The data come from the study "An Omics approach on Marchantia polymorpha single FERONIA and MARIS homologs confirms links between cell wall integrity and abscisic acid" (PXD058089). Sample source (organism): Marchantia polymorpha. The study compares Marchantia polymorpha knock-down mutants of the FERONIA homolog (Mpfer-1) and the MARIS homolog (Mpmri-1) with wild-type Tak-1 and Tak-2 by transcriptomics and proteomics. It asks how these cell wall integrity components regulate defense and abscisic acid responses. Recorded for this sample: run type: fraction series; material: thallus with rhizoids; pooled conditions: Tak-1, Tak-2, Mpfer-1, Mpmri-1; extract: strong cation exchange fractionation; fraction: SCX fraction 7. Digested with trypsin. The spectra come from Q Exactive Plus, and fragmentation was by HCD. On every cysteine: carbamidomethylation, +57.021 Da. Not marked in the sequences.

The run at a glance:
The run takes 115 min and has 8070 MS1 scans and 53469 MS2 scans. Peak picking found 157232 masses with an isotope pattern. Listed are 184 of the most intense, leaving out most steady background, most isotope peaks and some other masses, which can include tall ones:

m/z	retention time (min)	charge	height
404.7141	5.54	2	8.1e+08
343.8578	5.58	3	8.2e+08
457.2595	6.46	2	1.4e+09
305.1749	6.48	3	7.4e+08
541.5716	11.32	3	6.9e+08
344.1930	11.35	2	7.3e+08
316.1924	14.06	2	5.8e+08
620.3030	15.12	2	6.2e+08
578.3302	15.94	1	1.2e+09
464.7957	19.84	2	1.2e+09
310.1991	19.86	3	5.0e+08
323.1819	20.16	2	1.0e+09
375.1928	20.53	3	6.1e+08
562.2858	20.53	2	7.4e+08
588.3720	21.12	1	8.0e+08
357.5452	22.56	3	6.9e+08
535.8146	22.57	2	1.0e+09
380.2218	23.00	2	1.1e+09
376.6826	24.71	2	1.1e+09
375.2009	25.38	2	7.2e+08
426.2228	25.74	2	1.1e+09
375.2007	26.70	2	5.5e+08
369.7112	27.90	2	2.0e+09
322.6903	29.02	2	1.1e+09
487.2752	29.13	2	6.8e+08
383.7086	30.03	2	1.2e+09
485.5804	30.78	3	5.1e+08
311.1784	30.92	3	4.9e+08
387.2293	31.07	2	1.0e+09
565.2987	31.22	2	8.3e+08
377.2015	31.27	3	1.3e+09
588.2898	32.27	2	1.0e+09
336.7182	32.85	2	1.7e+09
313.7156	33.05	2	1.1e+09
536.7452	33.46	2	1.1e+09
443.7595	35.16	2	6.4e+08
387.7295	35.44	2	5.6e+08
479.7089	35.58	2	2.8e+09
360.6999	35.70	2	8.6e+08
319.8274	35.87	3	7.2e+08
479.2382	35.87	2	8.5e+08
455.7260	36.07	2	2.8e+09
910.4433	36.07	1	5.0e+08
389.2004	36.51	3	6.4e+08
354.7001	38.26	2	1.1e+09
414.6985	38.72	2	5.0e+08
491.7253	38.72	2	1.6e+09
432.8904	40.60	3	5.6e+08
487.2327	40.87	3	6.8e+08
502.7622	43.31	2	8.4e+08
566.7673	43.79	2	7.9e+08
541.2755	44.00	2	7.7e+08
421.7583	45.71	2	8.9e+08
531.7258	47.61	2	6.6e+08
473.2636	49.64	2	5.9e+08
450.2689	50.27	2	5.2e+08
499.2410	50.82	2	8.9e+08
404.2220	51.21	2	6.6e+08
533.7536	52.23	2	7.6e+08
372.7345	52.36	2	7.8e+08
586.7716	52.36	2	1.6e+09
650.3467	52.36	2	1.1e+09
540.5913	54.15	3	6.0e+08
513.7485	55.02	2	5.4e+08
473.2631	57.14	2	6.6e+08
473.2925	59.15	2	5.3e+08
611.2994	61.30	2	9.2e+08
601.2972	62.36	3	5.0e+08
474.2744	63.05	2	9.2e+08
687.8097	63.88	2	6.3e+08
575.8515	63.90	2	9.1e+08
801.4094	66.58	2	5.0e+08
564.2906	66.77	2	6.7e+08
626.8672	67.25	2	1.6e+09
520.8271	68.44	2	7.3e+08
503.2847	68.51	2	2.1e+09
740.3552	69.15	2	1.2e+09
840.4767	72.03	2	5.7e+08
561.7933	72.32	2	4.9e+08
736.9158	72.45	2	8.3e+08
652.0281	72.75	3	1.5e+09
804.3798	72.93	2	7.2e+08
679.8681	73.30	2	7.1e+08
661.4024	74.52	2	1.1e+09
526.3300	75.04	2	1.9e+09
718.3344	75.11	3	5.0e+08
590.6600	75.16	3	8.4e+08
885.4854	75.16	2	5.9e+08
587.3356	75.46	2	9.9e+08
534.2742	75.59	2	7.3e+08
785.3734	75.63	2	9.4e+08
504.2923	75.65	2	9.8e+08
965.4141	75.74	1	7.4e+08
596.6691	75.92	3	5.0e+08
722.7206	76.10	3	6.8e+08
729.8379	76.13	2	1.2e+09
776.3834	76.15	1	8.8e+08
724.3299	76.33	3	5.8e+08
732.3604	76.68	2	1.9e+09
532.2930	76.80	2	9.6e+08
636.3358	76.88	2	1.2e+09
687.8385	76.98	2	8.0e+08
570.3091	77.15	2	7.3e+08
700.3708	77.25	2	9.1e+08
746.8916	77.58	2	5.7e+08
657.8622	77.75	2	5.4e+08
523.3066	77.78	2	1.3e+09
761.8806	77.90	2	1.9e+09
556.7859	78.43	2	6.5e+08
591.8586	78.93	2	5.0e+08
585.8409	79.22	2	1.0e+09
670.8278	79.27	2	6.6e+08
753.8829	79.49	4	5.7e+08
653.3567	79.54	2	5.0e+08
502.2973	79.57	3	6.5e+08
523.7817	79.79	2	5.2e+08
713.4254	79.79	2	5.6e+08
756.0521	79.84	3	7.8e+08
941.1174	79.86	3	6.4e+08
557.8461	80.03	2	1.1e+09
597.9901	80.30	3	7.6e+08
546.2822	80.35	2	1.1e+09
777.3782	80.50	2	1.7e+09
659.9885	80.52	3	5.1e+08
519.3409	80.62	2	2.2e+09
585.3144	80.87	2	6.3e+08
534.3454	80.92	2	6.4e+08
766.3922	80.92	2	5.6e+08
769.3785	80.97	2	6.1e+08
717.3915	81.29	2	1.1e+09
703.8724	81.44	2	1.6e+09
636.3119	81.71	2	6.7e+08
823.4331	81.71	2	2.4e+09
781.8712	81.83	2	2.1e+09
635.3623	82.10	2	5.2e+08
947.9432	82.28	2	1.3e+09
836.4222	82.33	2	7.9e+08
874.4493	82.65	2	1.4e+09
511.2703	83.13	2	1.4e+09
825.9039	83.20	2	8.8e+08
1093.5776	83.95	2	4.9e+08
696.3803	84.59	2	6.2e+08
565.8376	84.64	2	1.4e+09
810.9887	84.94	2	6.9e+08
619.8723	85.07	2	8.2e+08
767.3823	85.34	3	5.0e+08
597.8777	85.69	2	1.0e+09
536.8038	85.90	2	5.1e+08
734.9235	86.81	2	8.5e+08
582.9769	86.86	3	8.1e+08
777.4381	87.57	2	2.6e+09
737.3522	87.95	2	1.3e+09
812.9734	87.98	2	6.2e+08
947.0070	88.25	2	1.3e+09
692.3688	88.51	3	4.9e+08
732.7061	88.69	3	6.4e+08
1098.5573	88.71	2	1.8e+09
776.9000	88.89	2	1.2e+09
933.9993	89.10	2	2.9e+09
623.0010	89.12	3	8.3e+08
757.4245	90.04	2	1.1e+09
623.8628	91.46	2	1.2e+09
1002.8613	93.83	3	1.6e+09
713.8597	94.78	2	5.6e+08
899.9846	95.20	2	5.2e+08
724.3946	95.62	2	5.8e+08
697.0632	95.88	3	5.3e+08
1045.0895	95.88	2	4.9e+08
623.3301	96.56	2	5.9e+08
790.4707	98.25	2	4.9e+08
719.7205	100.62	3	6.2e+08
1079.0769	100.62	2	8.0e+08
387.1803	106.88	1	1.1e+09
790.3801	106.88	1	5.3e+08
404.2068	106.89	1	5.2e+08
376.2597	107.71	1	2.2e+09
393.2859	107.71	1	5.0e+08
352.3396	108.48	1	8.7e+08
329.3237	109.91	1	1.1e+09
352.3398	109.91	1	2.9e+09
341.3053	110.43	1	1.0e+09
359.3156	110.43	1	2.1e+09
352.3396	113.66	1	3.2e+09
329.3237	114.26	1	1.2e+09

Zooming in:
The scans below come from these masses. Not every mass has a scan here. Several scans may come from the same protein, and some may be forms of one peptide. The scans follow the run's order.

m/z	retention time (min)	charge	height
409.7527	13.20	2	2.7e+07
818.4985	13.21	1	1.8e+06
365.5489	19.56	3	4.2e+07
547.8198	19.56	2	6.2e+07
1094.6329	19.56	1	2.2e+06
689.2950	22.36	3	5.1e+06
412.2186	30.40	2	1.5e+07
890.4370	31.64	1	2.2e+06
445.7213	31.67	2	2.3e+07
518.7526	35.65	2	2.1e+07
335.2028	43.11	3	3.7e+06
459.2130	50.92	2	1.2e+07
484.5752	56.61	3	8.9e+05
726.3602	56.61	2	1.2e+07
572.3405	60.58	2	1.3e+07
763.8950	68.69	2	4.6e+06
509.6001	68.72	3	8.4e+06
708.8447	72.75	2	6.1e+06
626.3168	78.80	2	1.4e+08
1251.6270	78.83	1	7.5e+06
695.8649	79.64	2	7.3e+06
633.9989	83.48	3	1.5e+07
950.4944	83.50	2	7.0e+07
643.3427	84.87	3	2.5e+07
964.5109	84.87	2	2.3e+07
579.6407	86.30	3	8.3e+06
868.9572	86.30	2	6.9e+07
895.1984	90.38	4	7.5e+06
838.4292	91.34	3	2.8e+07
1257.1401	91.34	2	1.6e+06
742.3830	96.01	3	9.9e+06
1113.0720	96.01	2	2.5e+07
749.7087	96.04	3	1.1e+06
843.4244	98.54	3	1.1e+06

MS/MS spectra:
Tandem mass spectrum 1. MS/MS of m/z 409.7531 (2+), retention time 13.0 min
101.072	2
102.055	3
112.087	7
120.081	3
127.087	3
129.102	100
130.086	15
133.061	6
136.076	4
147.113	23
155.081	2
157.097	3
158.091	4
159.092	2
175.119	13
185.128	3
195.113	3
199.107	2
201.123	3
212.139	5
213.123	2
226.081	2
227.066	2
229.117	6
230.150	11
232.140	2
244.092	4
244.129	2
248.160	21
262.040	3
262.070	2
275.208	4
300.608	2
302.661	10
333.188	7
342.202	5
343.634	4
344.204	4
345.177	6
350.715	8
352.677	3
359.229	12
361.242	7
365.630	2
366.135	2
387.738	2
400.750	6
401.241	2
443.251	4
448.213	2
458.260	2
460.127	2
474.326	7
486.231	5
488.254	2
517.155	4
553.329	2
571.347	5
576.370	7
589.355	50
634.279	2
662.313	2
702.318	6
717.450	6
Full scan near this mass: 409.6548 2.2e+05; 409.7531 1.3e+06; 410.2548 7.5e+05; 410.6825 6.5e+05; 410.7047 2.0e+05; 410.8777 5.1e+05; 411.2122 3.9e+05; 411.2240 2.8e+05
Best match: TKDLLTK
Probability correct: 99%
From: Uncharacterized protein (Mp_1g19020, A0AAF6ARR4)
Fragment matches: 129.102 = y1-H2O; 130.086 = y1-NH3; 147.113 = y1; 201.123 = DL-CO internal; 212.139 = b2-H2O; 213.123 = b2-NH3; 229.117 = DL internal; 230.150 = b2; 244.129 = KD internal; 248.160 = y2; 342.202 = DLL internal; 345.177 = b3; 350.715 = y6-NH3 2+; 359.229 = y6 2+; 361.242 = y3; 400.750 = prec-H2O 2+; 401.241 = prec-NH3 2+; 443.251 = DLLT internal; 458.260 = b4; 474.326 = y4; 553.329 = b5-H2O; 571.347 = b5; 589.355 = y5; 717.450 = y6

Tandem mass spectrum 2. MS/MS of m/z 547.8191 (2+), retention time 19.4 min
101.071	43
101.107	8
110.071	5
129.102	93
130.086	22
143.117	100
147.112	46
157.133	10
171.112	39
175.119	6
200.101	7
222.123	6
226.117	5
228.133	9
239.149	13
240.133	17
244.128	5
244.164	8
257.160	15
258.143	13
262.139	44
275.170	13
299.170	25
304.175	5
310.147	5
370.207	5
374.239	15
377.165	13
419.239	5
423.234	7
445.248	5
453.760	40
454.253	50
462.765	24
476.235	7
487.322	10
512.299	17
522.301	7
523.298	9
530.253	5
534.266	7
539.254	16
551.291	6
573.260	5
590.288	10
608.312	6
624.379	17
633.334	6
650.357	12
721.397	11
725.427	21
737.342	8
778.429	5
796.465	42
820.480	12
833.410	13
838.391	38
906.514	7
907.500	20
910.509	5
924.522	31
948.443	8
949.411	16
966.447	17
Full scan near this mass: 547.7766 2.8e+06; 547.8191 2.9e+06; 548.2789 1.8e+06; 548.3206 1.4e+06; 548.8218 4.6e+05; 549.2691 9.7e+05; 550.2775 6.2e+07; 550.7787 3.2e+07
Best match: AVQATHIVQK
Probability correct: 99%
From: Uncharacterized protein (Mp_5g00220, A0AAF6BDD1)
Fragment matches: 101.071 = imm Q; 101.107 = imm K; 110.071 = imm H; 129.102 = y1-H2O; 130.086 = y1-NH3; 143.117 = a2; 147.112 = y1; 171.112 = b2; 200.101 = QA internal; 228.133 = VQ internal; 258.143 = y2-NH3; 275.170 = y2; 299.170 = b3; 310.147 = ATH internal; 370.207 = b4; 374.239 = y3; 423.234 = ATHI internal; 453.760 = y8-H2O 2+; 454.253 = y8-NH3 2+; 462.765 = y8 2+; 487.322 = y4; 512.299 = y9 2+; 608.312 = b6; 624.379 = y5; 721.397 = b7; 725.427 = y6; 796.465 = y7; 906.514 = y8-H2O; 907.500 = y8-NH3; 924.522 = y8
Probably mixed in: KQTFNVDDK [z=2] - 257.160 = b2; 262.139 = y2; 377.165 = y3; 476.235 = y4; 737.342 = y6; 833.410 = b7; 838.391 = y7; 948.443 = b8; 966.447 = y8

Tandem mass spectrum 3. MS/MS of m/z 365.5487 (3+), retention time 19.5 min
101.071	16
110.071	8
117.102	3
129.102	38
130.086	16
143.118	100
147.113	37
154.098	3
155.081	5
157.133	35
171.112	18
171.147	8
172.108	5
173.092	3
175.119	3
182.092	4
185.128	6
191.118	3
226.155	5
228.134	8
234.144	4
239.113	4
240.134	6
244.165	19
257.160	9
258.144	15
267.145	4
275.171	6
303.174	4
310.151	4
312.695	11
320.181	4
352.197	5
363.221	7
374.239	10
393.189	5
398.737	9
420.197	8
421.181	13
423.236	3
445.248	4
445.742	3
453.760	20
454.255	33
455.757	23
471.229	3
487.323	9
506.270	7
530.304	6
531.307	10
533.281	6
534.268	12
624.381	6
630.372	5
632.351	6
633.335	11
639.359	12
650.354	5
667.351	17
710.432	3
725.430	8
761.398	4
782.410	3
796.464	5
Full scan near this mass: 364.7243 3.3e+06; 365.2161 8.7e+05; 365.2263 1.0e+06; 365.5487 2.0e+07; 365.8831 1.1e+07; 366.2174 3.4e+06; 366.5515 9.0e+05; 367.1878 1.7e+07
Same neutral mass as scan 2, in a different charge state and at about the same time. Shared peaks include that scan's b2, y1, y2, y3, y4, y5, y6 and y7.
Best match: AVQATHIVQK
Probability correct: 99%
From: Uncharacterized protein (Mp_5g00220, A0AAF6BDD1)
Fragment matches: 101.071 = imm Q; 110.071 = imm H; 129.102 = y1-H2O; 130.086 = y1-NH3; 143.118 = a2; 147.113 = y1; 155.081 = AT-H2O internal; 171.112 = b2; 173.092 = AT internal; 228.134 = VQ internal; 239.113 = TH internal; 244.165 = y4 2+; 257.160 = y2-H2O; 258.144 = y2-NH3; 275.171 = y2; 310.151 = ATH internal; 312.695 = y5 2+; 352.197 = b4-H2O; 363.221 = y6 2+; 374.239 = y3; 398.737 = y7 2+; 423.236 = ATHI internal; 453.760 = y8-H2O 2+; 454.255 = y8-NH3 2+; 487.323 = y4; 624.381 = y5; 725.430 = y6; 796.464 = y7

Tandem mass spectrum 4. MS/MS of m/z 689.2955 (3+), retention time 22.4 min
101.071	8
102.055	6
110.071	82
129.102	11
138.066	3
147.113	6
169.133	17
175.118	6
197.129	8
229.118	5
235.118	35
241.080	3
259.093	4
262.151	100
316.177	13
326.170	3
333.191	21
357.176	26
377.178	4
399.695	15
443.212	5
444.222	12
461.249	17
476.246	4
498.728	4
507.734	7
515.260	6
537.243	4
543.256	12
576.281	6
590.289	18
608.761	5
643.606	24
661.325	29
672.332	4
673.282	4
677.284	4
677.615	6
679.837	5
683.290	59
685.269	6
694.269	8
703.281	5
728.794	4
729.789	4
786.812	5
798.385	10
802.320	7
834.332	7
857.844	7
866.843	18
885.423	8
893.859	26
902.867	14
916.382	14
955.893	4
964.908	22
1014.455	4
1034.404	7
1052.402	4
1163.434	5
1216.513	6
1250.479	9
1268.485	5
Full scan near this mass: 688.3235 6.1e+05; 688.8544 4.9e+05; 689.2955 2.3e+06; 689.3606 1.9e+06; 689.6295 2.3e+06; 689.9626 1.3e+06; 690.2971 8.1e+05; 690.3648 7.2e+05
Best match: HPVEEEESDESHANVDSR
Probability correct: 99%
From: MalT-like TPR region domain-containing protein (AXG93_1660s1420, A0A176VSH3)
Fragment matches: 102.055 = imm E; 110.071 = imm H; 169.133 = PV-CO internal; 175.118 = y1; 197.129 = PV internal; 229.118 = VE internal; 235.118 = b2; 241.080 = EE-H2O internal; 259.093 = EE internal; 262.151 = y2; 316.177 = b3-H2O; 326.170 = PVE internal; 377.178 = y3; 399.695 = y7 2+; 443.212 = y8 2+; 476.246 = y4; 498.728 = y9-H2O 2+; 507.734 = y9 2+; 590.289 = y5; 608.761 = y11 2+; 643.606 = y17 3+; 661.325 = y6; 673.282 = y12 2+; 683.290 = prec-H2O 3+; 694.269 = b12-H2O 2+; 703.281 = b12 2+; 728.794 = y13-H2O 2+; 729.789 = b13-H2O 2+; 786.812 = b14-H2O 2+; 798.385 = y7; 802.320 = y14 2+; 857.844 = y15-H2O 2+; 866.843 = y15 2+; 885.423 = y8; 893.859 = b16-H2O 2+; 902.867 = b16 2+; 916.382 = y16 2+; 955.893 = y17-H2O 2+; 964.908 = y17 2+; 1014.455 = y9; 1034.404 = b9-H2O; 1163.434 = b10-H2O; 1216.513 = y11; 1250.479 = b11-H2O; 1268.485 = b11

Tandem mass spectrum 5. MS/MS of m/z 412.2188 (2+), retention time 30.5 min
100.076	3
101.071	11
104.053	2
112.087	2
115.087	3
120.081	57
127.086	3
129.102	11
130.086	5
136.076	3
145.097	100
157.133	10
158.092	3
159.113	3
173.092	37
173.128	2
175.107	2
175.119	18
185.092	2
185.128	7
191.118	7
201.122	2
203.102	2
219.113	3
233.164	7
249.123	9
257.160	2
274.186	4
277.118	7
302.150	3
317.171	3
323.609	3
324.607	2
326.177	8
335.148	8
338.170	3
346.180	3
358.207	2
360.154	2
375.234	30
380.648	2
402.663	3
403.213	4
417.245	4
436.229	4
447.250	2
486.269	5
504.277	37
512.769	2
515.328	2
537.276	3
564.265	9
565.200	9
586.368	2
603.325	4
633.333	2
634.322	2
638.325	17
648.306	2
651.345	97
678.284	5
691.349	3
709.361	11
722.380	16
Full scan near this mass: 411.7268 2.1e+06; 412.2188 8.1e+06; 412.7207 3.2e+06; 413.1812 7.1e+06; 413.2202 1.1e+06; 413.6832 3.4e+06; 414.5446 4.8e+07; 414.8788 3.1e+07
Best match: TAFETVR
Probability correct: 99%
From: phosphomevalonate kinase (MARPO_0108s0066, A0A2R6WCY0)
Fragment matches: 112.087 = imm R-NH3; 120.081 = imm F; 145.097 = a2; 158.092 = y1-NH3; 173.092 = b2; 173.128 = TV-CO internal; 175.119 = y1; 191.118 = AF-CO internal; 201.122 = TV internal; 219.113 = AF internal; 249.123 = FE-CO internal; 257.160 = y2-NH3; 274.186 = y2; 277.118 = FE internal; 302.150 = b3-H2O; 317.171 = y5-H2O 2+; 326.177 = y5 2+; 358.207 = y3-NH3; 375.234 = y3; 403.213 = prec-H2O 2+; 486.269 = y4-H2O; 504.277 = y4; 633.333 = y5-H2O; 634.322 = y5-NH3; 651.345 = y5; 722.380 = y6

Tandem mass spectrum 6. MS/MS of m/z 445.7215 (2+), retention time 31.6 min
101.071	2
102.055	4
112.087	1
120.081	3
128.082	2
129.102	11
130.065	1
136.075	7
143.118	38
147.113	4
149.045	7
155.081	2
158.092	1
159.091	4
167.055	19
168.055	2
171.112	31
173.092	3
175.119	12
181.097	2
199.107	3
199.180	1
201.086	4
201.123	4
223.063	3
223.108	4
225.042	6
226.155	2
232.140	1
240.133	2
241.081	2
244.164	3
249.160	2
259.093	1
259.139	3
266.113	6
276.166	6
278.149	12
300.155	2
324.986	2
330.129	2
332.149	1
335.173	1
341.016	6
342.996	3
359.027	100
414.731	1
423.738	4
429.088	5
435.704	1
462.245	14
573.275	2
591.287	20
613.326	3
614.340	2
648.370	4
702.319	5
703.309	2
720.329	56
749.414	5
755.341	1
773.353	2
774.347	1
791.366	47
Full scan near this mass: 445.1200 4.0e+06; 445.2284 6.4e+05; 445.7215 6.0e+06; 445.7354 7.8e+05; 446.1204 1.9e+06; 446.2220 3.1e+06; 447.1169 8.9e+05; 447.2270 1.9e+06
Best match: VAEEWTR
Probability correct: 99%
From: heme oxygenase (biliverdin-producing) (Mp_6g10740, A0AAF6BQP6)
Fragment matches: 102.055 = imm E; 112.087 = imm R-NH3; 143.118 = a2; 158.092 = y1-NH3; 159.091 = imm W; 171.112 = b2; 173.092 = AE-CO internal; 175.119 = y1; 201.086 = AE internal; 241.081 = EE-H2O internal; 259.093 = EE internal; 259.139 = y2-NH3; 276.166 = y2; 300.155 = b3; 330.129 = AEE internal; 462.245 = y3; 573.275 = y4-H2O; 591.287 = y4; 702.319 = y5-H2O; 703.309 = y5-NH3; 720.329 = y5; 773.353 = y6-H2O; 774.347 = y6-NH3; 791.366 = y6

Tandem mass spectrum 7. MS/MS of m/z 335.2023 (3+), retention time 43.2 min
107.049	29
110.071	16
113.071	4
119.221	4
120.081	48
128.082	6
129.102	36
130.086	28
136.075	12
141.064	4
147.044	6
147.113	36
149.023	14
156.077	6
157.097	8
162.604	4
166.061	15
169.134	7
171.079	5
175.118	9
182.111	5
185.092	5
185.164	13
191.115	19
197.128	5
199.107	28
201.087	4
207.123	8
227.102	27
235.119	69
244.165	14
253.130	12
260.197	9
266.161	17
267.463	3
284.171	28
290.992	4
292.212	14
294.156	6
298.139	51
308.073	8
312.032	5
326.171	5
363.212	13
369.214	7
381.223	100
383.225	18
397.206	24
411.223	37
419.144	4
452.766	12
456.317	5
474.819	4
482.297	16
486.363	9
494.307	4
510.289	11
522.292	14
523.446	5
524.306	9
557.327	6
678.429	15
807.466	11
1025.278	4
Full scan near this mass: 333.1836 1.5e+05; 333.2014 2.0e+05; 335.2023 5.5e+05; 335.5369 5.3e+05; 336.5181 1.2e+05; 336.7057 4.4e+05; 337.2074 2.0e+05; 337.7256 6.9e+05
Best match: VPEALIPHK
Probability correct: 99%
From: Glucose-6-phosphate isomerase (AXG93_4893s1020, A0A176WKM1)
Fragment matches: 110.071 = imm H; 129.102 = y1-H2O; 130.086 = y1-NH3; 147.113 = y1; 169.134 = a2; 191.115 = y3 2+; 197.128 = b2; 266.161 = y2-H2O; 284.171 = y2; 298.139 = PEA internal; 326.171 = b3; 363.212 = y3-H2O; 369.214 = a4; 381.223 = y3; 397.206 = b4; 411.223 = PEAL internal; 452.766 = y8 2+; 482.297 = a5; 494.307 = y4; 510.289 = b5; 524.306 = PEALI internal; 678.429 = y6; 807.466 = y7

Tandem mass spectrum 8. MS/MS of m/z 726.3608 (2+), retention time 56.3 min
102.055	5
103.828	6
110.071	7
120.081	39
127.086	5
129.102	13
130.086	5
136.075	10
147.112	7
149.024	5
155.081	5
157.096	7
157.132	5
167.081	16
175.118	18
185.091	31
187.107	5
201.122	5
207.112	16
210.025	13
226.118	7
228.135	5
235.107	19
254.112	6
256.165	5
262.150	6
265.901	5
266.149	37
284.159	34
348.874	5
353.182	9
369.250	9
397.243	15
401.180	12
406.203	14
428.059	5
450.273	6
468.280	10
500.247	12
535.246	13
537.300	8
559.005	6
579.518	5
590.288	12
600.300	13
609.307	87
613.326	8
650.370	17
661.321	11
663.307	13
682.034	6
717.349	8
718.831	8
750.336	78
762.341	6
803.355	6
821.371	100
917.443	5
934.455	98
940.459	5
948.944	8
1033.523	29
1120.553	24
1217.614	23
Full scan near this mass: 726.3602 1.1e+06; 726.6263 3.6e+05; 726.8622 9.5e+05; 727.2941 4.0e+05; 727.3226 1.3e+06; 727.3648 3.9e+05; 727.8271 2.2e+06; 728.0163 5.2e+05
Best match: FSPSVLASQEGSSR
Probability correct: 99%
From: phosphomevalonate kinase (MARPO_0108s0066, A0A2R6WCY0)
Fragment matches: 102.055 = imm E; 120.081 = imm F; 157.096 = SP-CO internal; 167.081 = SP-H2O internal; 175.118 = y1; 185.091 = SP internal; 187.107 = SV internal; 207.112 = a2; 235.107 = b2; 262.150 = y2; 266.149 = PSV-H2O internal; 284.159 = PSV internal; 397.243 = PSVL internal; 401.180 = b4-H2O; 406.203 = y4; 468.280 = PSVLA internal; 500.247 = b5-H2O; 535.246 = y5; 600.300 = y12-H2O 2+; 609.307 = y12 2+; 613.326 = b6-H2O; 663.307 = y6; 717.349 = prec-H2O 2+; 750.336 = y7; 803.355 = y8-H2O; 821.371 = y8; 934.455 = y9; 1033.523 = y10; 1120.553 = y11; 1217.614 = y12

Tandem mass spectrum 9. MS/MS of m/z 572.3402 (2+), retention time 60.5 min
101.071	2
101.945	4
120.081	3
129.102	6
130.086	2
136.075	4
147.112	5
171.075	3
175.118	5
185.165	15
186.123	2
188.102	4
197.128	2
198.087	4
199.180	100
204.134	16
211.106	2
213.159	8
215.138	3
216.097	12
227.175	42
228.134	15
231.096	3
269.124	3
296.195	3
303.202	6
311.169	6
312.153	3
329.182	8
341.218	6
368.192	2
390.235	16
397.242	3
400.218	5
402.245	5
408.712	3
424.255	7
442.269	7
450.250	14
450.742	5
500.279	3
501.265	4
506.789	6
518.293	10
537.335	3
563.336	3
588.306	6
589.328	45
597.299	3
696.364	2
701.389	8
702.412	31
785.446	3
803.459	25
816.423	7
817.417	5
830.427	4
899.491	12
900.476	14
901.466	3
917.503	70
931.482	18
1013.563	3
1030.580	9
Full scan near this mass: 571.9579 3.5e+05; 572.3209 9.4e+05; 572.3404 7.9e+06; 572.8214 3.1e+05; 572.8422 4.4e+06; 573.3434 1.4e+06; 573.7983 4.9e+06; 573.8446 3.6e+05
Best match: LLNTLAQSVGK
Probability correct: 99%
From: phosphomevalonate kinase (MARPO_0108s0066, A0A2R6WCY0)
Fragment matches: 101.071 = imm Q; 129.102 = y1-H2O; 130.086 = y1-NH3; 147.112 = y1; 186.123 = y2-H2O; 188.102 = NT-CO internal; 197.128 = TL-H2O internal; 198.087 = NT-H2O internal; 199.180 = a2; 204.134 = y2; 215.138 = TL internal; 216.097 = NT internal; 227.175 = b2; 228.134 = LN internal; 303.202 = y3; 311.169 = LNT-H2O internal; 329.182 = LNT internal; 341.218 = b3; 390.235 = y4; 400.218 = NTLA internal; 424.255 = b4-H2O; 442.269 = b4; 450.250 = y9-H2O 2+; 450.742 = y9-NH3 2+; 500.279 = y5-H2O; 501.265 = y5-NH3; 506.789 = y10-H2O 2+; 518.293 = y5; 537.335 = b5-H2O; 563.336 = prec-H2O 2+; 589.328 = y6; 702.412 = y7; 785.446 = y8-H2O; 803.459 = y8; 899.491 = y9-H2O; 900.476 = y9-NH3; 917.503 = y9; 1013.563 = y10-NH3; 1030.580 = y10

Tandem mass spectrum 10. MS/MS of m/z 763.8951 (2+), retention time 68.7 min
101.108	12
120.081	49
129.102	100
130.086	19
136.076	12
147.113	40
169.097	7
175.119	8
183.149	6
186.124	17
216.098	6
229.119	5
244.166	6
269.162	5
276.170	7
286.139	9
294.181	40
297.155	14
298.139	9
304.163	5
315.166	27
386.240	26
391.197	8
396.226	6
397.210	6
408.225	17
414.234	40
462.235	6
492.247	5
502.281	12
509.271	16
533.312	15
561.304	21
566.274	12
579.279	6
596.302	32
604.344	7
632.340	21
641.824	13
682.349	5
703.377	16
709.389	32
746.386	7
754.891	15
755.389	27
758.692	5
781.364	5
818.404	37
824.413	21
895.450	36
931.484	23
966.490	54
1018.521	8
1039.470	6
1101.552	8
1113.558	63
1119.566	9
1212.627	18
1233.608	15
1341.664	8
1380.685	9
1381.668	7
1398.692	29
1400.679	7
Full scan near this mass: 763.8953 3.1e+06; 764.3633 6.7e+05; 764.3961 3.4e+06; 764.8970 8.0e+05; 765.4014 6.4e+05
Best match: KGEVFAADISTNFK
Probability correct: 99%
From: Uncharacterized protein (Mp_1g19020, A0AAF6ARR4)
Fragment matches: 101.108 = a1; 120.081 = imm F; 129.102 = y1-H2O; 130.086 = y1-NH3; 147.113 = y1; 169.097 = b2-NH3; 186.124 = b2; 216.098 = TN internal; 229.119 = EV internal; 276.170 = y2-H2O; 286.139 = GEV internal; 294.181 = y2; 297.155 = b3-H2O; 298.139 = b3-NH3; 315.166 = b3; 386.240 = a4; 391.197 = y3-NH3; 396.226 = b4-H2O; 397.210 = b4-NH3; 408.225 = y3; 414.234 = b4; 492.247 = y4-NH3; 509.271 = y4; 533.312 = a5; 561.304 = b5; 579.279 = y5-NH3; 596.302 = y5; 604.344 = a6; 632.340 = b6; 703.377 = b7; 709.389 = y6; 754.891 = prec-H2O 2+; 755.389 = prec-NH3 2+; 818.404 = b8; 824.413 = y7; 895.450 = y8; 931.484 = b9; 966.490 = y9; 1018.521 = b10; 1101.552 = b11-H2O; 1113.558 = y10; 1119.566 = b11; 1212.627 = y11; 1233.608 = b12; 1341.664 = y12; 1380.685 = b13; 1381.668 = y13-NH3; 1398.692 = y13

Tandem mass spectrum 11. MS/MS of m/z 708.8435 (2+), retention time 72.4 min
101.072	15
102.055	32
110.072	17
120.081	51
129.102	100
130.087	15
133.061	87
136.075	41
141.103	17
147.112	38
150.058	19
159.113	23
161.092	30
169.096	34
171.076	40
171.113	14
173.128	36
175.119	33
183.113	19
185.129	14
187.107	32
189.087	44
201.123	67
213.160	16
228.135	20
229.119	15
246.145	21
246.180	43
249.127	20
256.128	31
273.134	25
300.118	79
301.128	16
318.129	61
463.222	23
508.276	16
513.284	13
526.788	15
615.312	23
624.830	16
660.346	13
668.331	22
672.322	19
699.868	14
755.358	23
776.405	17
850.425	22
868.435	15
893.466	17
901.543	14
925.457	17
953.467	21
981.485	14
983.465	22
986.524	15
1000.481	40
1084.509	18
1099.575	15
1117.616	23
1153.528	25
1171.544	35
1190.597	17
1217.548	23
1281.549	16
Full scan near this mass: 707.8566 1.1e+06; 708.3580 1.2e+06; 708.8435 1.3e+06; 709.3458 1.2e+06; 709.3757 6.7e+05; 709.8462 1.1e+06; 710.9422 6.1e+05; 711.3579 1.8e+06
Best match: TSEVGSALHAMSIN
Probability correct: 99%
From: phosphomevalonate kinase (MARPO_0108s0066, A0A2R6WCY0)
Fragment matches: 102.055 = imm E; 110.072 = imm H; 133.061 = y1; 161.092 = a2; 171.076 = b2-H2O; 189.087 = b2; 228.135 = y2-H2O; 229.119 = y2-NH3; 246.145 = y2; 300.118 = b3-H2O; 318.129 = b3; 672.322 = y6; 925.457 = y9-H2O; 953.467 = b10; 983.465 = y10-NH3; 1000.481 = y10; 1084.509 = b11; 1153.528 = b12-H2O; 1171.544 = b12

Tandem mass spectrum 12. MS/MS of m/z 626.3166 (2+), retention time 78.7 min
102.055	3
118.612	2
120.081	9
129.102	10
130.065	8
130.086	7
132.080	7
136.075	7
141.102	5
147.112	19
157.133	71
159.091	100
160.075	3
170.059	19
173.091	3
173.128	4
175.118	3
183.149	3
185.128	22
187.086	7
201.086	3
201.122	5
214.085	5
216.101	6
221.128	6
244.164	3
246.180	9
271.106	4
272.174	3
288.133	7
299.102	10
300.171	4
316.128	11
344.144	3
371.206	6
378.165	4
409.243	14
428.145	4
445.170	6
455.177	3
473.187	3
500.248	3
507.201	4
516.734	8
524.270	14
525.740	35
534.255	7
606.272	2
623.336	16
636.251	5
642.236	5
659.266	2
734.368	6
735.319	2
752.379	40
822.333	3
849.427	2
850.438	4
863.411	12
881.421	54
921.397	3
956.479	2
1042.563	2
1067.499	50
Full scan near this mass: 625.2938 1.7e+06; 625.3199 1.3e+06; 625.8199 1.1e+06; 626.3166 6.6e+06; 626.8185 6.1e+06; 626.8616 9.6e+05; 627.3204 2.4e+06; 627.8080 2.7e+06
Best match: ALWEEVDYVK
Probability correct: 99%
From: Uncharacterized protein (Mp_5g00220, A0AAF6BDD1)
Fragment matches: 102.055 = imm E; 129.102 = y1-H2O; 130.086 = y1-NH3; 136.075 = imm Y; 147.112 = y1; 157.133 = a2; 159.091 = imm W; 185.128 = b2; 246.180 = y2; 272.174 = LW-CO internal; 288.133 = WE-CO internal; 300.171 = LW internal; 316.128 = WE internal; 344.144 = EVD internal; 371.206 = b3; 378.165 = VDY internal; 409.243 = y3; 445.170 = WEE internal; 473.187 = EEVD internal; 500.248 = b4; 524.270 = y4; 525.740 = y8-NH3 2+; 534.255 = y8 2+; 623.336 = y5; 734.368 = y6-H2O; 752.379 = y6; 863.411 = y7-H2O; 881.421 = y7; 1067.499 = y8

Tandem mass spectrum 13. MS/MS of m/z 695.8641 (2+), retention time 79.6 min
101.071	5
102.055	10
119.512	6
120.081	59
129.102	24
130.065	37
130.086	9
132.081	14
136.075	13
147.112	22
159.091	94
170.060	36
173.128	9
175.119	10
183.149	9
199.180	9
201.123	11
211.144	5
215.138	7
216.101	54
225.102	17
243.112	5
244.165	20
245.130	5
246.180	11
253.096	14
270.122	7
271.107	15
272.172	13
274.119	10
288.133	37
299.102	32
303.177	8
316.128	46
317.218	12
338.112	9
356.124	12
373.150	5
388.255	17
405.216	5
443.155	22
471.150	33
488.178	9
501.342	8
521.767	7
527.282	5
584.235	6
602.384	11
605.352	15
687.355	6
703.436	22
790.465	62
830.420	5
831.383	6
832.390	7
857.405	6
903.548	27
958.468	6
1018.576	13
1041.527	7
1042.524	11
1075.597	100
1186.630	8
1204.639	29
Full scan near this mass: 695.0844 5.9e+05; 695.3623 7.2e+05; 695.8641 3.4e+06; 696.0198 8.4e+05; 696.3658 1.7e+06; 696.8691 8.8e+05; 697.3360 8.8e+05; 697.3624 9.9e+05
Best match: WEGDLSTTLAAVK
Probability correct: 99%
From: heme oxygenase (biliverdin-producing) (Mp_6g10740, A0AAF6BQP6)
Fragment matches: 102.055 = imm E; 129.102 = y1-H2O; 130.086 = y1-NH3; 147.112 = y1; 159.091 = imm W; 173.128 = LS-CO internal; 201.123 = LS internal; 215.138 = TL internal; 246.180 = y2; 288.133 = a2; 316.128 = b2; 317.218 = y3; 373.150 = b3; 388.255 = y4; 488.178 = b4; 501.342 = y5; 602.384 = y6; 687.355 = prec-NH3 2+; 703.436 = y7; 790.465 = y8; 903.548 = y9; 1018.576 = y10; 1075.597 = y11; 1186.630 = y12-H2O; 1204.639 = y12

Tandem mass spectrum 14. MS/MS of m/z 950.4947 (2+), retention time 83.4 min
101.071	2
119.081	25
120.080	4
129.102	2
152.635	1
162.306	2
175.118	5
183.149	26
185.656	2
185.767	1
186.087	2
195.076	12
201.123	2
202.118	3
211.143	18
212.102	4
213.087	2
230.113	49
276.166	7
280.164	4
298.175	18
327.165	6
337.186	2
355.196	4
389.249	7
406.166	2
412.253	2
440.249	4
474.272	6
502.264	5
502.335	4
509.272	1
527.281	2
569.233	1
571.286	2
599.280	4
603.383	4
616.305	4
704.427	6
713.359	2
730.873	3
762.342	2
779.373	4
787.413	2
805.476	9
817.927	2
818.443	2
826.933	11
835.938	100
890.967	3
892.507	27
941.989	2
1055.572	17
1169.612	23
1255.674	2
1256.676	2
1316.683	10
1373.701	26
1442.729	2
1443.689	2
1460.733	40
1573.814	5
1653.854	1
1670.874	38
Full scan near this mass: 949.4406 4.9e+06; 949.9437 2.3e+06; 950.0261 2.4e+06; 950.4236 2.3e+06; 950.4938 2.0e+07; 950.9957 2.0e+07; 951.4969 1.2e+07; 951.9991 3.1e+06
Best match: TQPLSGFNYSTTTLLTR
Probability correct: 99%
From: Glucose-6-phosphate isomerase (AXG93_4893s1020, A0A176WKM1)
Fragment matches: 101.071 = imm Q; 120.080 = imm F; 175.118 = y1; 183.149 = PL-CO internal; 201.123 = LS internal; 202.118 = a2; 211.143 = PL internal; 212.102 = b2-H2O; 213.087 = b2-NH3; 230.113 = b2; 276.166 = y2; 280.164 = PLS-H2O internal; 298.175 = PLS internal; 327.165 = b3; 355.196 = PLSG internal; 389.249 = y3; 412.253 = a4; 440.249 = b4; 502.264 = PLSGF internal; 502.335 = y4; 509.272 = b5-H2O; 527.281 = b5; 603.383 = y5; 616.305 = PLSGFN internal; 704.427 = y6; 713.359 = b7-H2O; 730.873 = y13 2+; 787.413 = y14 2+; 805.476 = y7; 826.933 = y15-H2O 2+; 835.938 = y15 2+; 890.967 = y16-H2O 2+; 892.507 = y8; 1055.572 = y9; 1169.612 = y10; 1316.683 = y11; 1373.701 = y12; 1442.729 = y13-H2O; 1460.733 = y13; 1573.814 = y14; 1653.854 = y15-NH3; 1670.874 = y15

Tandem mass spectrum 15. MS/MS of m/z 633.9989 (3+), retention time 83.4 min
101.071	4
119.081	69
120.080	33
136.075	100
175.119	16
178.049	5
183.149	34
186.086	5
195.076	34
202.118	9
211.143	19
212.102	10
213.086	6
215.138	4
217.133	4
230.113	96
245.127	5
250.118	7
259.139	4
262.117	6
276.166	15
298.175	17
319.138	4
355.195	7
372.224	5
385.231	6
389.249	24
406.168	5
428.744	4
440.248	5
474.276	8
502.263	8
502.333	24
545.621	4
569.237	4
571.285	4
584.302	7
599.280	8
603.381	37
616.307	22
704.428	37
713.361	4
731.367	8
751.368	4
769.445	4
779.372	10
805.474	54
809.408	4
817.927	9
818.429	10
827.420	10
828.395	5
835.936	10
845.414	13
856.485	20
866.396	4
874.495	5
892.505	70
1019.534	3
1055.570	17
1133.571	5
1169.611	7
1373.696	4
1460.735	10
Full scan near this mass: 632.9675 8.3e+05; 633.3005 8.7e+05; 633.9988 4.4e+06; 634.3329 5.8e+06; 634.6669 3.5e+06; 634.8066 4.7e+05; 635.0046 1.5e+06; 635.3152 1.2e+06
The same neutral mass as scan 14, in a different charge state and at about the same time. The peaks in common include scan 14's y6, y7, y8, y9, y10, y12, y13 and y15 2+.
Best match: TQPLSGFNYSTTTLLTR
Probability correct: 99%
From: Glucose-6-phosphate isomerase (AXG93_4893s1020, A0A176WKM1)
Fragment matches: 101.071 = imm Q; 120.080 = imm F; 136.075 = imm Y; 175.119 = y1; 183.149 = PL-CO internal; 202.118 = a2; 211.143 = PL internal; 212.102 = b2-H2O; 213.086 = b2-NH3; 215.138 = TL internal; 230.113 = b2; 259.139 = y2-NH3; 262.117 = FN internal; 276.166 = y2; 298.175 = PLS internal; 319.138 = GFN internal; 355.195 = PLSG internal; 372.224 = y3-NH3; 389.249 = y3; 406.168 = SGFN internal; 440.248 = b4; 502.263 = PLSGF internal; 502.333 = y4; 584.302 = b6; 603.381 = y5; 616.307 = PLSGFN internal; 704.428 = y6; 713.361 = b7-H2O; 731.367 = b7; 805.474 = y7; 835.936 = y15 2+; 845.414 = b8; 874.495 = y8-H2O; 892.505 = y8; 1055.570 = y9; 1169.611 = y10; 1373.696 = y12; 1460.735 = y13

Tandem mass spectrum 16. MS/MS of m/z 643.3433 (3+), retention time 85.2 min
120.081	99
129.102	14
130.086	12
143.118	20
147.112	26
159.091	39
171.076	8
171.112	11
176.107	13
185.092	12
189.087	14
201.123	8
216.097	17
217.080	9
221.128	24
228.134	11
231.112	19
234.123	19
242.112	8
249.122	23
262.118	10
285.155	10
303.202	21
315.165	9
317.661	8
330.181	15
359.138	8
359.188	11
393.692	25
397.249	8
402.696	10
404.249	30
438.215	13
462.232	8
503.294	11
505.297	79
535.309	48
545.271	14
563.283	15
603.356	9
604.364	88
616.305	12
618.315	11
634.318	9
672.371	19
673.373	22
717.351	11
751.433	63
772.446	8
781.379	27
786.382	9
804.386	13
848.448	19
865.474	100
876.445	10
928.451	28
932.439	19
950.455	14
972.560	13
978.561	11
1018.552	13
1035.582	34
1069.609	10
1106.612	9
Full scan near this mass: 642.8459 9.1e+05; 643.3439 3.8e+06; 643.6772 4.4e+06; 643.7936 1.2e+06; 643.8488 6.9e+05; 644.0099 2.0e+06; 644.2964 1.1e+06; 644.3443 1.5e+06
Best match: FTVNTATSAGLNFVTTGVK
Probability correct: 99%
From: Uncharacterized protein (Mp_1g19020, A0AAF6ARR4)
Fragment matches: 120.081 = imm F; 129.102 = y1-H2O; 130.086 = y1-NH3; 143.118 = GL-CO internal; 147.112 = y1; 171.076 = TS-H2O internal; 171.112 = GL internal; 189.087 = TS internal; 201.123 = TV internal; 216.097 = NT internal; 221.128 = a2; 228.134 = LN internal; 231.112 = b2-H2O; 234.123 = NF-CO internal; 249.122 = b2; 262.118 = NF internal; 285.155 = GLN internal; 303.202 = y3; 315.165 = TVN internal; 330.181 = b3-H2O; 404.249 = y4; 462.232 = b4; 505.297 = y5; 545.271 = b5-H2O; 563.283 = b5; 604.364 = y6; 616.305 = b6-H2O; 634.318 = b6; 717.351 = b7-H2O; 751.433 = y7; 804.386 = b8-H2O; 848.448 = y8-NH3; 865.474 = y8; 932.439 = b10-H2O; 950.455 = b10; 978.561 = y9; 1018.552 = y10-NH3; 1035.582 = y10; 1106.612 = y11

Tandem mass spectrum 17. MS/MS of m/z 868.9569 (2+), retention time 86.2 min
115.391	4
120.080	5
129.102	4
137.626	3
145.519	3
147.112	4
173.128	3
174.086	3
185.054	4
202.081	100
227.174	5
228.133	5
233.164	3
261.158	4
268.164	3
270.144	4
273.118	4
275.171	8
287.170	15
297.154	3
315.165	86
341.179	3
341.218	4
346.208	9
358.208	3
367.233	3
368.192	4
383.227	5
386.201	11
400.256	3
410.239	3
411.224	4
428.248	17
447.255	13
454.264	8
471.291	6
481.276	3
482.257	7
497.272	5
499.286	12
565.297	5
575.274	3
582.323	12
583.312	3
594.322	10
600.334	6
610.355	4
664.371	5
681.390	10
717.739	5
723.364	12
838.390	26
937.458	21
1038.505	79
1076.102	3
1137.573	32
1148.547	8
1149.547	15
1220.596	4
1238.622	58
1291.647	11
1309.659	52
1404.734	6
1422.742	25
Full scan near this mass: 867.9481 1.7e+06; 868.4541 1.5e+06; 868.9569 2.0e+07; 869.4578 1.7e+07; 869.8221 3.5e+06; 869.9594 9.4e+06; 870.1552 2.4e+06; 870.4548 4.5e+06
Best match: SNILATVTVDEFTAGAK
Probability correct: 99%
From: Uncharacterized protein (Mp_1g19020, A0AAF6ARR4)
Fragment matches: 120.080 = imm F; 129.102 = y1-H2O; 147.112 = y1; 174.086 = a2; 185.054 = b2-NH3; 202.081 = b2; 227.174 = IL internal; 228.133 = NI internal; 275.171 = y3; 287.170 = a3; 297.154 = b3-H2O; 315.165 = b3; 341.218 = NIL internal; 346.208 = y4; 400.256 = a4; 410.239 = b4-H2O; 411.224 = b4-NH3; 428.248 = b4; 447.255 = y5; 471.291 = a5; 481.276 = b5-H2O; 482.257 = b5-NH3; 499.286 = b5; 582.323 = b6-H2O; 583.312 = b6-NH3; 594.322 = y6; 600.334 = b6; 681.390 = b7-H2O; 723.364 = y7; 838.390 = y8; 937.458 = y9; 1038.505 = y10; 1137.573 = y11; 1238.622 = y12; 1291.647 = y13-H2O; 1309.659 = y13; 1404.734 = y14-H2O; 1422.742 = y14

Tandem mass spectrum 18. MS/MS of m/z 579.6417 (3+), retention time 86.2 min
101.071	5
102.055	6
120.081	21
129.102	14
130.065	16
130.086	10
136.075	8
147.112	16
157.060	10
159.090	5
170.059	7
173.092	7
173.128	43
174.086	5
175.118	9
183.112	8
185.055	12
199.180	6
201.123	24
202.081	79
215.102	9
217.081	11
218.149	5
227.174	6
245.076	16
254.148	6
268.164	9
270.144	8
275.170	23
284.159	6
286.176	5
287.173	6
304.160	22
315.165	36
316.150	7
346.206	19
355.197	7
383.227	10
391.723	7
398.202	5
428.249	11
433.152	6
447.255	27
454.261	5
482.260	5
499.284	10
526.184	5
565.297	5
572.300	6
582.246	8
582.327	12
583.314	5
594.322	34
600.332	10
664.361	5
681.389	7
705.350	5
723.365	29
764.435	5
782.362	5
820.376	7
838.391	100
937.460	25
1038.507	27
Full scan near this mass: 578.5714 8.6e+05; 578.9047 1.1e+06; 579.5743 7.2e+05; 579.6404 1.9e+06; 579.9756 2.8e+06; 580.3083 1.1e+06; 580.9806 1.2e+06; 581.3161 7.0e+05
The same neutral mass as scan 17, in a different charge state and at about the same time. The peaks in common include that scan's y3, y4, y5, y6, y7, y8, y9 and y10.
Best match: SNILATVTVDEFTAGAK
Probability correct: 99%
From: Uncharacterized protein (Mp_1g19020, A0AAF6ARR4)
Fragment matches: 102.055 = imm E; 120.081 = imm F; 129.102 = y1-H2O; 130.086 = y1-NH3; 147.112 = y1; 173.092 = AT internal; 174.086 = a2; 185.055 = b2-NH3; 199.180 = IL-CO internal; 201.123 = y2-NH3; 202.081 = b2; 215.102 = VD internal; 217.081 = DE-CO internal; 218.149 = y2; 227.174 = IL internal; 245.076 = DE internal; 268.164 = LAT-H2O internal; 275.170 = y3; 286.176 = LAT internal; 287.173 = a3; 315.165 = b3; 316.150 = TVD internal; 346.206 = y4; 428.249 = b4; 447.255 = y5; 482.260 = b5-NH3; 499.284 = b5; 582.327 = b6-H2O; 594.322 = y6; 600.332 = b6; 681.389 = b7-H2O; 705.350 = y7-H2O; 723.365 = y7; 820.376 = y8-H2O; 838.391 = y8; 937.460 = y9; 1038.507 = y10

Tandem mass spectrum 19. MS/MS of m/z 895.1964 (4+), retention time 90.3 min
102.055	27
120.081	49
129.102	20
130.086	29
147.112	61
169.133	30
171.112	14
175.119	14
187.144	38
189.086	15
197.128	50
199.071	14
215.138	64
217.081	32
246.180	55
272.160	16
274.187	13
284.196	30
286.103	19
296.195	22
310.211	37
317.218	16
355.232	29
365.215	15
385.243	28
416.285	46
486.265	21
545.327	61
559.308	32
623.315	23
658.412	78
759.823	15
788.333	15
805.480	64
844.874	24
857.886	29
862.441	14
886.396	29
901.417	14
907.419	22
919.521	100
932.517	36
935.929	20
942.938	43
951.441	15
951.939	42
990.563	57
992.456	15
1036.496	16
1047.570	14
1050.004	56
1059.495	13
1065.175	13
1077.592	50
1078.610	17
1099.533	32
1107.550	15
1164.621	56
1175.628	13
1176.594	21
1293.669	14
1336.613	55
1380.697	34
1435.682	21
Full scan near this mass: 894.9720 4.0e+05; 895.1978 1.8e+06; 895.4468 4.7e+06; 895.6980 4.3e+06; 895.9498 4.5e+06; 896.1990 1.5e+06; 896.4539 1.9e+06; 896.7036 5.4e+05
Best match: no peptide assigned

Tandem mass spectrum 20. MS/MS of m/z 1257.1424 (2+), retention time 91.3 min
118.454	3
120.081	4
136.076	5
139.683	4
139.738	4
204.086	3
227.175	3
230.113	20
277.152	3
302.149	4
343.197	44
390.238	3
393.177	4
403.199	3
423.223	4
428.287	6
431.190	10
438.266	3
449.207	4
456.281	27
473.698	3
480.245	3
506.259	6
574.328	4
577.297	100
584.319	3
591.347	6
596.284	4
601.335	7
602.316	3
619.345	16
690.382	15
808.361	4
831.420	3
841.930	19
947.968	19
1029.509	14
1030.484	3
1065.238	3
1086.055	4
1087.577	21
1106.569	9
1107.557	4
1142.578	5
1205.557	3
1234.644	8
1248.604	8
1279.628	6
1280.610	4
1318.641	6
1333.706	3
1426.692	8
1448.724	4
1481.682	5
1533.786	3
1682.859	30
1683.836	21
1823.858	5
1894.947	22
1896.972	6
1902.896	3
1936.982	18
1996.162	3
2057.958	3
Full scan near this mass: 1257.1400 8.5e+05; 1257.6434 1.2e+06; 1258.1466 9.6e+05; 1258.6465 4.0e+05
Best match: TQLLYPDPHDVFPSNVLPGFEK
Probability correct: 99%
From: Glucose-6-phosphate isomerase (AXG93_4893s1020, A0A176WKM1)
Fragment matches: 120.081 = imm F; 136.076 = imm Y; 227.175 = LL internal; 230.113 = b2; 277.152 = LY internal; 302.149 = PGF internal; 343.197 = b3; 390.238 = LLY internal; 423.223 = y3; 428.287 = a4; 431.190 = PGFE internal; 438.266 = b4-H2O; 456.281 = b4; 480.245 = y4; 577.297 = y5; 591.347 = a5; 596.284 = PHDVF internal; 601.335 = b5-H2O; 602.316 = b5-NH3; 619.345 = b5; 690.382 = y6; 831.420 = b7; 841.930 = y15 2+; 947.968 = y17 2+; 1029.509 = y18 2+; 1086.055 = y19 2+; 1087.577 = y10; 1142.578 = y20 2+; 1234.644 = y11; 1248.604 = prec-NH3 2+; 1279.628 = b11; 1333.706 = y12; 1426.692 = b12; 1448.724 = y13; 1682.859 = y15; 1894.947 = y17; 1936.982 = b17

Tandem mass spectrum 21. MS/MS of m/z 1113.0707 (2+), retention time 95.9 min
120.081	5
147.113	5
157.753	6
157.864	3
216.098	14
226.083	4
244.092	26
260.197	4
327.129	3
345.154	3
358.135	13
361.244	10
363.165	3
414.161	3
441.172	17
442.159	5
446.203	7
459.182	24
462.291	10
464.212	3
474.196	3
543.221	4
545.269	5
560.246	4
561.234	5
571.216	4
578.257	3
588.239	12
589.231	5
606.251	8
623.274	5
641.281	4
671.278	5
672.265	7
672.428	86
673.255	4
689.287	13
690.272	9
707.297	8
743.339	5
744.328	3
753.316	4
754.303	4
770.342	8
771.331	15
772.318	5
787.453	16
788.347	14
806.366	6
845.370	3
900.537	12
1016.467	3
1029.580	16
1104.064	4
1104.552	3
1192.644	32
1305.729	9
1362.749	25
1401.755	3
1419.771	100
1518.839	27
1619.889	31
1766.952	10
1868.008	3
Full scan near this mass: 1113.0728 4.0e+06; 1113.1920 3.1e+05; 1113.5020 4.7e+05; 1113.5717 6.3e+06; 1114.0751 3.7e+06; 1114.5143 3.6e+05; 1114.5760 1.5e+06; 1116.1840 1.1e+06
Best match: NENTFTVGGLYELDPLTTLK
Probability correct: 99%
From: Uncharacterized protein (Mp_1g19020, A0AAF6ARR4)
Fragment matches: 120.081 = imm F; 147.113 = y1; 216.098 = a2; 226.083 = b2-H2O; 244.092 = b2; 260.197 = y2; 345.154 = NTF-H2O internal; 358.135 = b3; 361.244 = y3; 363.165 = NTF internal; 441.172 = b4-H2O; 442.159 = b4-NH3; 459.182 = b4; 462.291 = y4; 464.212 = NTFT internal; 578.257 = a5; 588.239 = b5-H2O; 606.251 = b5; 672.428 = y6; 689.287 = b6-H2O; 690.272 = b6-NH3; 707.297 = b6; 787.453 = y7; 806.366 = b7; 845.370 = b8-H2O; 900.537 = y8; 1016.467 = b10-NH3; 1029.580 = y9; 1104.064 = prec-H2O 2+; 1104.552 = prec-NH3 2+; 1192.644 = y10; 1305.729 = y11; 1362.749 = y12; 1401.755 = y13-H2O; 1419.771 = y13; 1518.839 = y14; 1619.889 = y15; 1766.952 = y16; 1868.008 = y17

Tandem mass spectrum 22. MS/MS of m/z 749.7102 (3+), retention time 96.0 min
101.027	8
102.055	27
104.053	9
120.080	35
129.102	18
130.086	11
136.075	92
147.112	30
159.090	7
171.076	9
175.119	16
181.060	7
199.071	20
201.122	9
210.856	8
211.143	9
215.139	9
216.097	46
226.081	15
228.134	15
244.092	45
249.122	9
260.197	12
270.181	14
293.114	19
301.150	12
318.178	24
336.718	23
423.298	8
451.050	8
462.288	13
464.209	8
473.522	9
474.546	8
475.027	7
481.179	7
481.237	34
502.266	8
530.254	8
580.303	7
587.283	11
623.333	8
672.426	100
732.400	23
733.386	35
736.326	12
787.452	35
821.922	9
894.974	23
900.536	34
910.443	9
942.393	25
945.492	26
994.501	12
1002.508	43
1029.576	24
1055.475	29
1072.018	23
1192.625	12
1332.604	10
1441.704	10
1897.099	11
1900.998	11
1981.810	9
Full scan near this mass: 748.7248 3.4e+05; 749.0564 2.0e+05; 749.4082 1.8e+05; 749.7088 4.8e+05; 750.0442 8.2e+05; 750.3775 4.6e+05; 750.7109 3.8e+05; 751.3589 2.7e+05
Best match: none found

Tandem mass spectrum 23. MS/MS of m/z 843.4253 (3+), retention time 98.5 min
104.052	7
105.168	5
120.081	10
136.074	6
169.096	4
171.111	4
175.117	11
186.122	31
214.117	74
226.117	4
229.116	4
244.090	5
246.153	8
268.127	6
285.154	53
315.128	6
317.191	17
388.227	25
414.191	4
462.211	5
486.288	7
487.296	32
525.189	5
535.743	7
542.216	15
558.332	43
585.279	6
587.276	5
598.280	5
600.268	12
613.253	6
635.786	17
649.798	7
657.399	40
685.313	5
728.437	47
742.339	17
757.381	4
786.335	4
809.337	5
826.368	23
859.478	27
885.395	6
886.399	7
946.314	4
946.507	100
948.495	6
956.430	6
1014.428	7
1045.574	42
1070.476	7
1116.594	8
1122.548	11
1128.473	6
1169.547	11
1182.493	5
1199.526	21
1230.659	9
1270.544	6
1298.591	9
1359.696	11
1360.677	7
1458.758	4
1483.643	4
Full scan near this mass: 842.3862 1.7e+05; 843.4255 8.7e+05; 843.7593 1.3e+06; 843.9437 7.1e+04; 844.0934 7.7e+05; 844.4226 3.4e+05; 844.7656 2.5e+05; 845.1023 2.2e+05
Best match: NVAPSEGGNPFVENAVSMAVAVAAAR
Probability correct: 99%
From: phosphomevalonate kinase (MARPO_0108s0066, A0A2R6WCY0)
Fragment matches: 104.052 = imm M; 120.081 = imm F; 169.096 = AP internal; 171.111 = VA internal; 175.117 = y1; 186.122 = a2; 214.117 = b2; 229.116 = VE internal; 244.090 = EN internal; 246.153 = y2; 268.127 = b3-NH3; 285.154 = b3; 315.128 = ENA internal; 317.191 = y3; 388.227 = y4; 487.296 = y5; 542.216 = PSEGGN internal; 558.332 = y6; 587.276 = PFVEN internal; 598.280 = b6; 657.399 = y7; 728.437 = y8; 809.337 = b9-NH3; 826.368 = b9; 859.478 = y9; 946.507 = y10; 1045.574 = y11; 1070.476 = b11; 1122.548 = y23 2+; 1169.547 = b12; 1230.659 = y13; 1298.591 = b13; 1359.696 = y14; 1458.758 = y15

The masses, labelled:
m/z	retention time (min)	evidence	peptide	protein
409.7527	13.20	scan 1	TKDLLTK	Uncharacterized protein (A0AAF6ARR4)
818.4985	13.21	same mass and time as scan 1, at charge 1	TKDLLTK	Uncharacterized protein (A0AAF6ARR4)
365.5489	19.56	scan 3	AVQATHIVQK	Uncharacterized protein (A0AAF6BDD1)
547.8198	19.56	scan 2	AVQATHIVQK	Uncharacterized protein (A0AAF6BDD1)
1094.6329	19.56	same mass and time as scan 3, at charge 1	AVQATHIVQK	Uncharacterized protein (A0AAF6BDD1)
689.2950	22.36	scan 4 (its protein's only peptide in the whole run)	HPVEEEESDESHANVDSR	MalT-like TPR region domain-containing protein (A0A176VSH3) (rests on one peptide)
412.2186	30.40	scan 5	TAFETVR	phosphomevalonate kinase (A0A2R6WCY0)
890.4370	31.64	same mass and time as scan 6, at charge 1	VAEEWTR	heme oxygenase (biliverdin-producing) (A0AAF6BQP6)
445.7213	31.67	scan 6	VAEEWTR	heme oxygenase (biliverdin-producing) (A0AAF6BQP6)
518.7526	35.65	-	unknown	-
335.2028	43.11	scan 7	VPEALIPHK	Glucose-6-phosphate isomerase (A0A176WKM1)
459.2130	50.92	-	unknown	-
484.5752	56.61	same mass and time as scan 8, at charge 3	FSPSVLASQEGSSR	phosphomevalonate kinase (A0A2R6WCY0)
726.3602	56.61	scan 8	FSPSVLASQEGSSR	phosphomevalonate kinase (A0A2R6WCY0)
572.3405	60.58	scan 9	LLNTLAQSVGK	phosphomevalonate kinase (A0A2R6WCY0)
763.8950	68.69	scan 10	KGEVFAADISTNFK	Uncharacterized protein (A0AAF6ARR4)
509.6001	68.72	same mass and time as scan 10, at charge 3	KGEVFAADISTNFK	Uncharacterized protein (A0AAF6ARR4)
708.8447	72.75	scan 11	TSEVGSALHAMSIN	phosphomevalonate kinase (A0A2R6WCY0)
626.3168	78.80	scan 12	ALWEEVDYVK	Uncharacterized protein (A0AAF6BDD1)
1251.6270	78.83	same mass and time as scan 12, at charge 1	ALWEEVDYVK	Uncharacterized protein (A0AAF6BDD1)
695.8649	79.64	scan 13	WEGDLSTTLAAVK	heme oxygenase (biliverdin-producing) (A0AAF6BQP6)
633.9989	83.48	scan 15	TQPLSGFNYSTTTLLTR	Glucose-6-phosphate isomerase (A0A176WKM1)
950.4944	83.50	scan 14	TQPLSGFNYSTTTLLTR	Glucose-6-phosphate isomerase (A0A176WKM1)
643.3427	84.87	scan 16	FTVNTATSAGLNFVTTGVK	Uncharacterized protein (A0AAF6ARR4)
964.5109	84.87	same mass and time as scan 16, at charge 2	FTVNTATSAGLNFVTTGVK	Uncharacterized protein (A0AAF6ARR4)
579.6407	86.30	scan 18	SNILATVTVDEFTAGAK	Uncharacterized protein (A0AAF6ARR4)
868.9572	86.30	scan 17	SNILATVTVDEFTAGAK	Uncharacterized protein (A0AAF6ARR4)
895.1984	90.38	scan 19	unknown	-
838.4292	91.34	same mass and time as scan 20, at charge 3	TQLLYPDPHDVFPSNVLPGFEK	Glucose-6-phosphate isomerase (A0A176WKM1)
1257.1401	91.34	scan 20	TQLLYPDPHDVFPSNVLPGFEK	Glucose-6-phosphate isomerase (A0A176WKM1)
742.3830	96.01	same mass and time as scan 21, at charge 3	NENTFTVGGLYELDPLTTLK	Uncharacterized protein (A0AAF6ARR4)
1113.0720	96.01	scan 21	NENTFTVGGLYELDPLTTLK	Uncharacterized protein (A0AAF6ARR4)
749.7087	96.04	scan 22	unknown	-
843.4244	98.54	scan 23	NVAPSEGGNPFVENAVSMAVAVAAAR	phosphomevalonate kinase (A0A2R6WCY0)

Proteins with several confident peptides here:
- Scans 1, 10, 16, 17, 18 and 21: 5 peptides of Uncharacterized protein (Mp_1g19020, A0AAF6ARR4). These scans cover residues 15-21, 29-61, 75-91 and 209-228 of its 276 residues.
- Scans 2, 3 and 12: 2 peptides of Uncharacterized protein (Mp_5g00220, A0AAF6BDD1). These scans cover residues 12-21 and 68-77 of its 122 residues.
- Scans 5, 8, 9, 11 and 23: 5 peptides of phosphomevalonate kinase (MARPO_0108s0066, A0A2R6WCY0). These scans cover residues 82-107, 262-275, 355-365, 404-410 and 499-512 of its 512 residues.
- Scans 6 and 13: 2 peptides of heme oxygenase (biliverdin-producing) (Mp_6g10740, A0AAF6BQP6). These scans cover residues 265-277 and 283-289 of its 315 residues.
- Scans 7, 14, 15 and 20: 3 peptides of Glucose-6-phosphate isomerase (AXG93_4893s1020, A0A176WKM1). These scans cover residues 532-540, 610-626 and 632-653 of its 653 residues.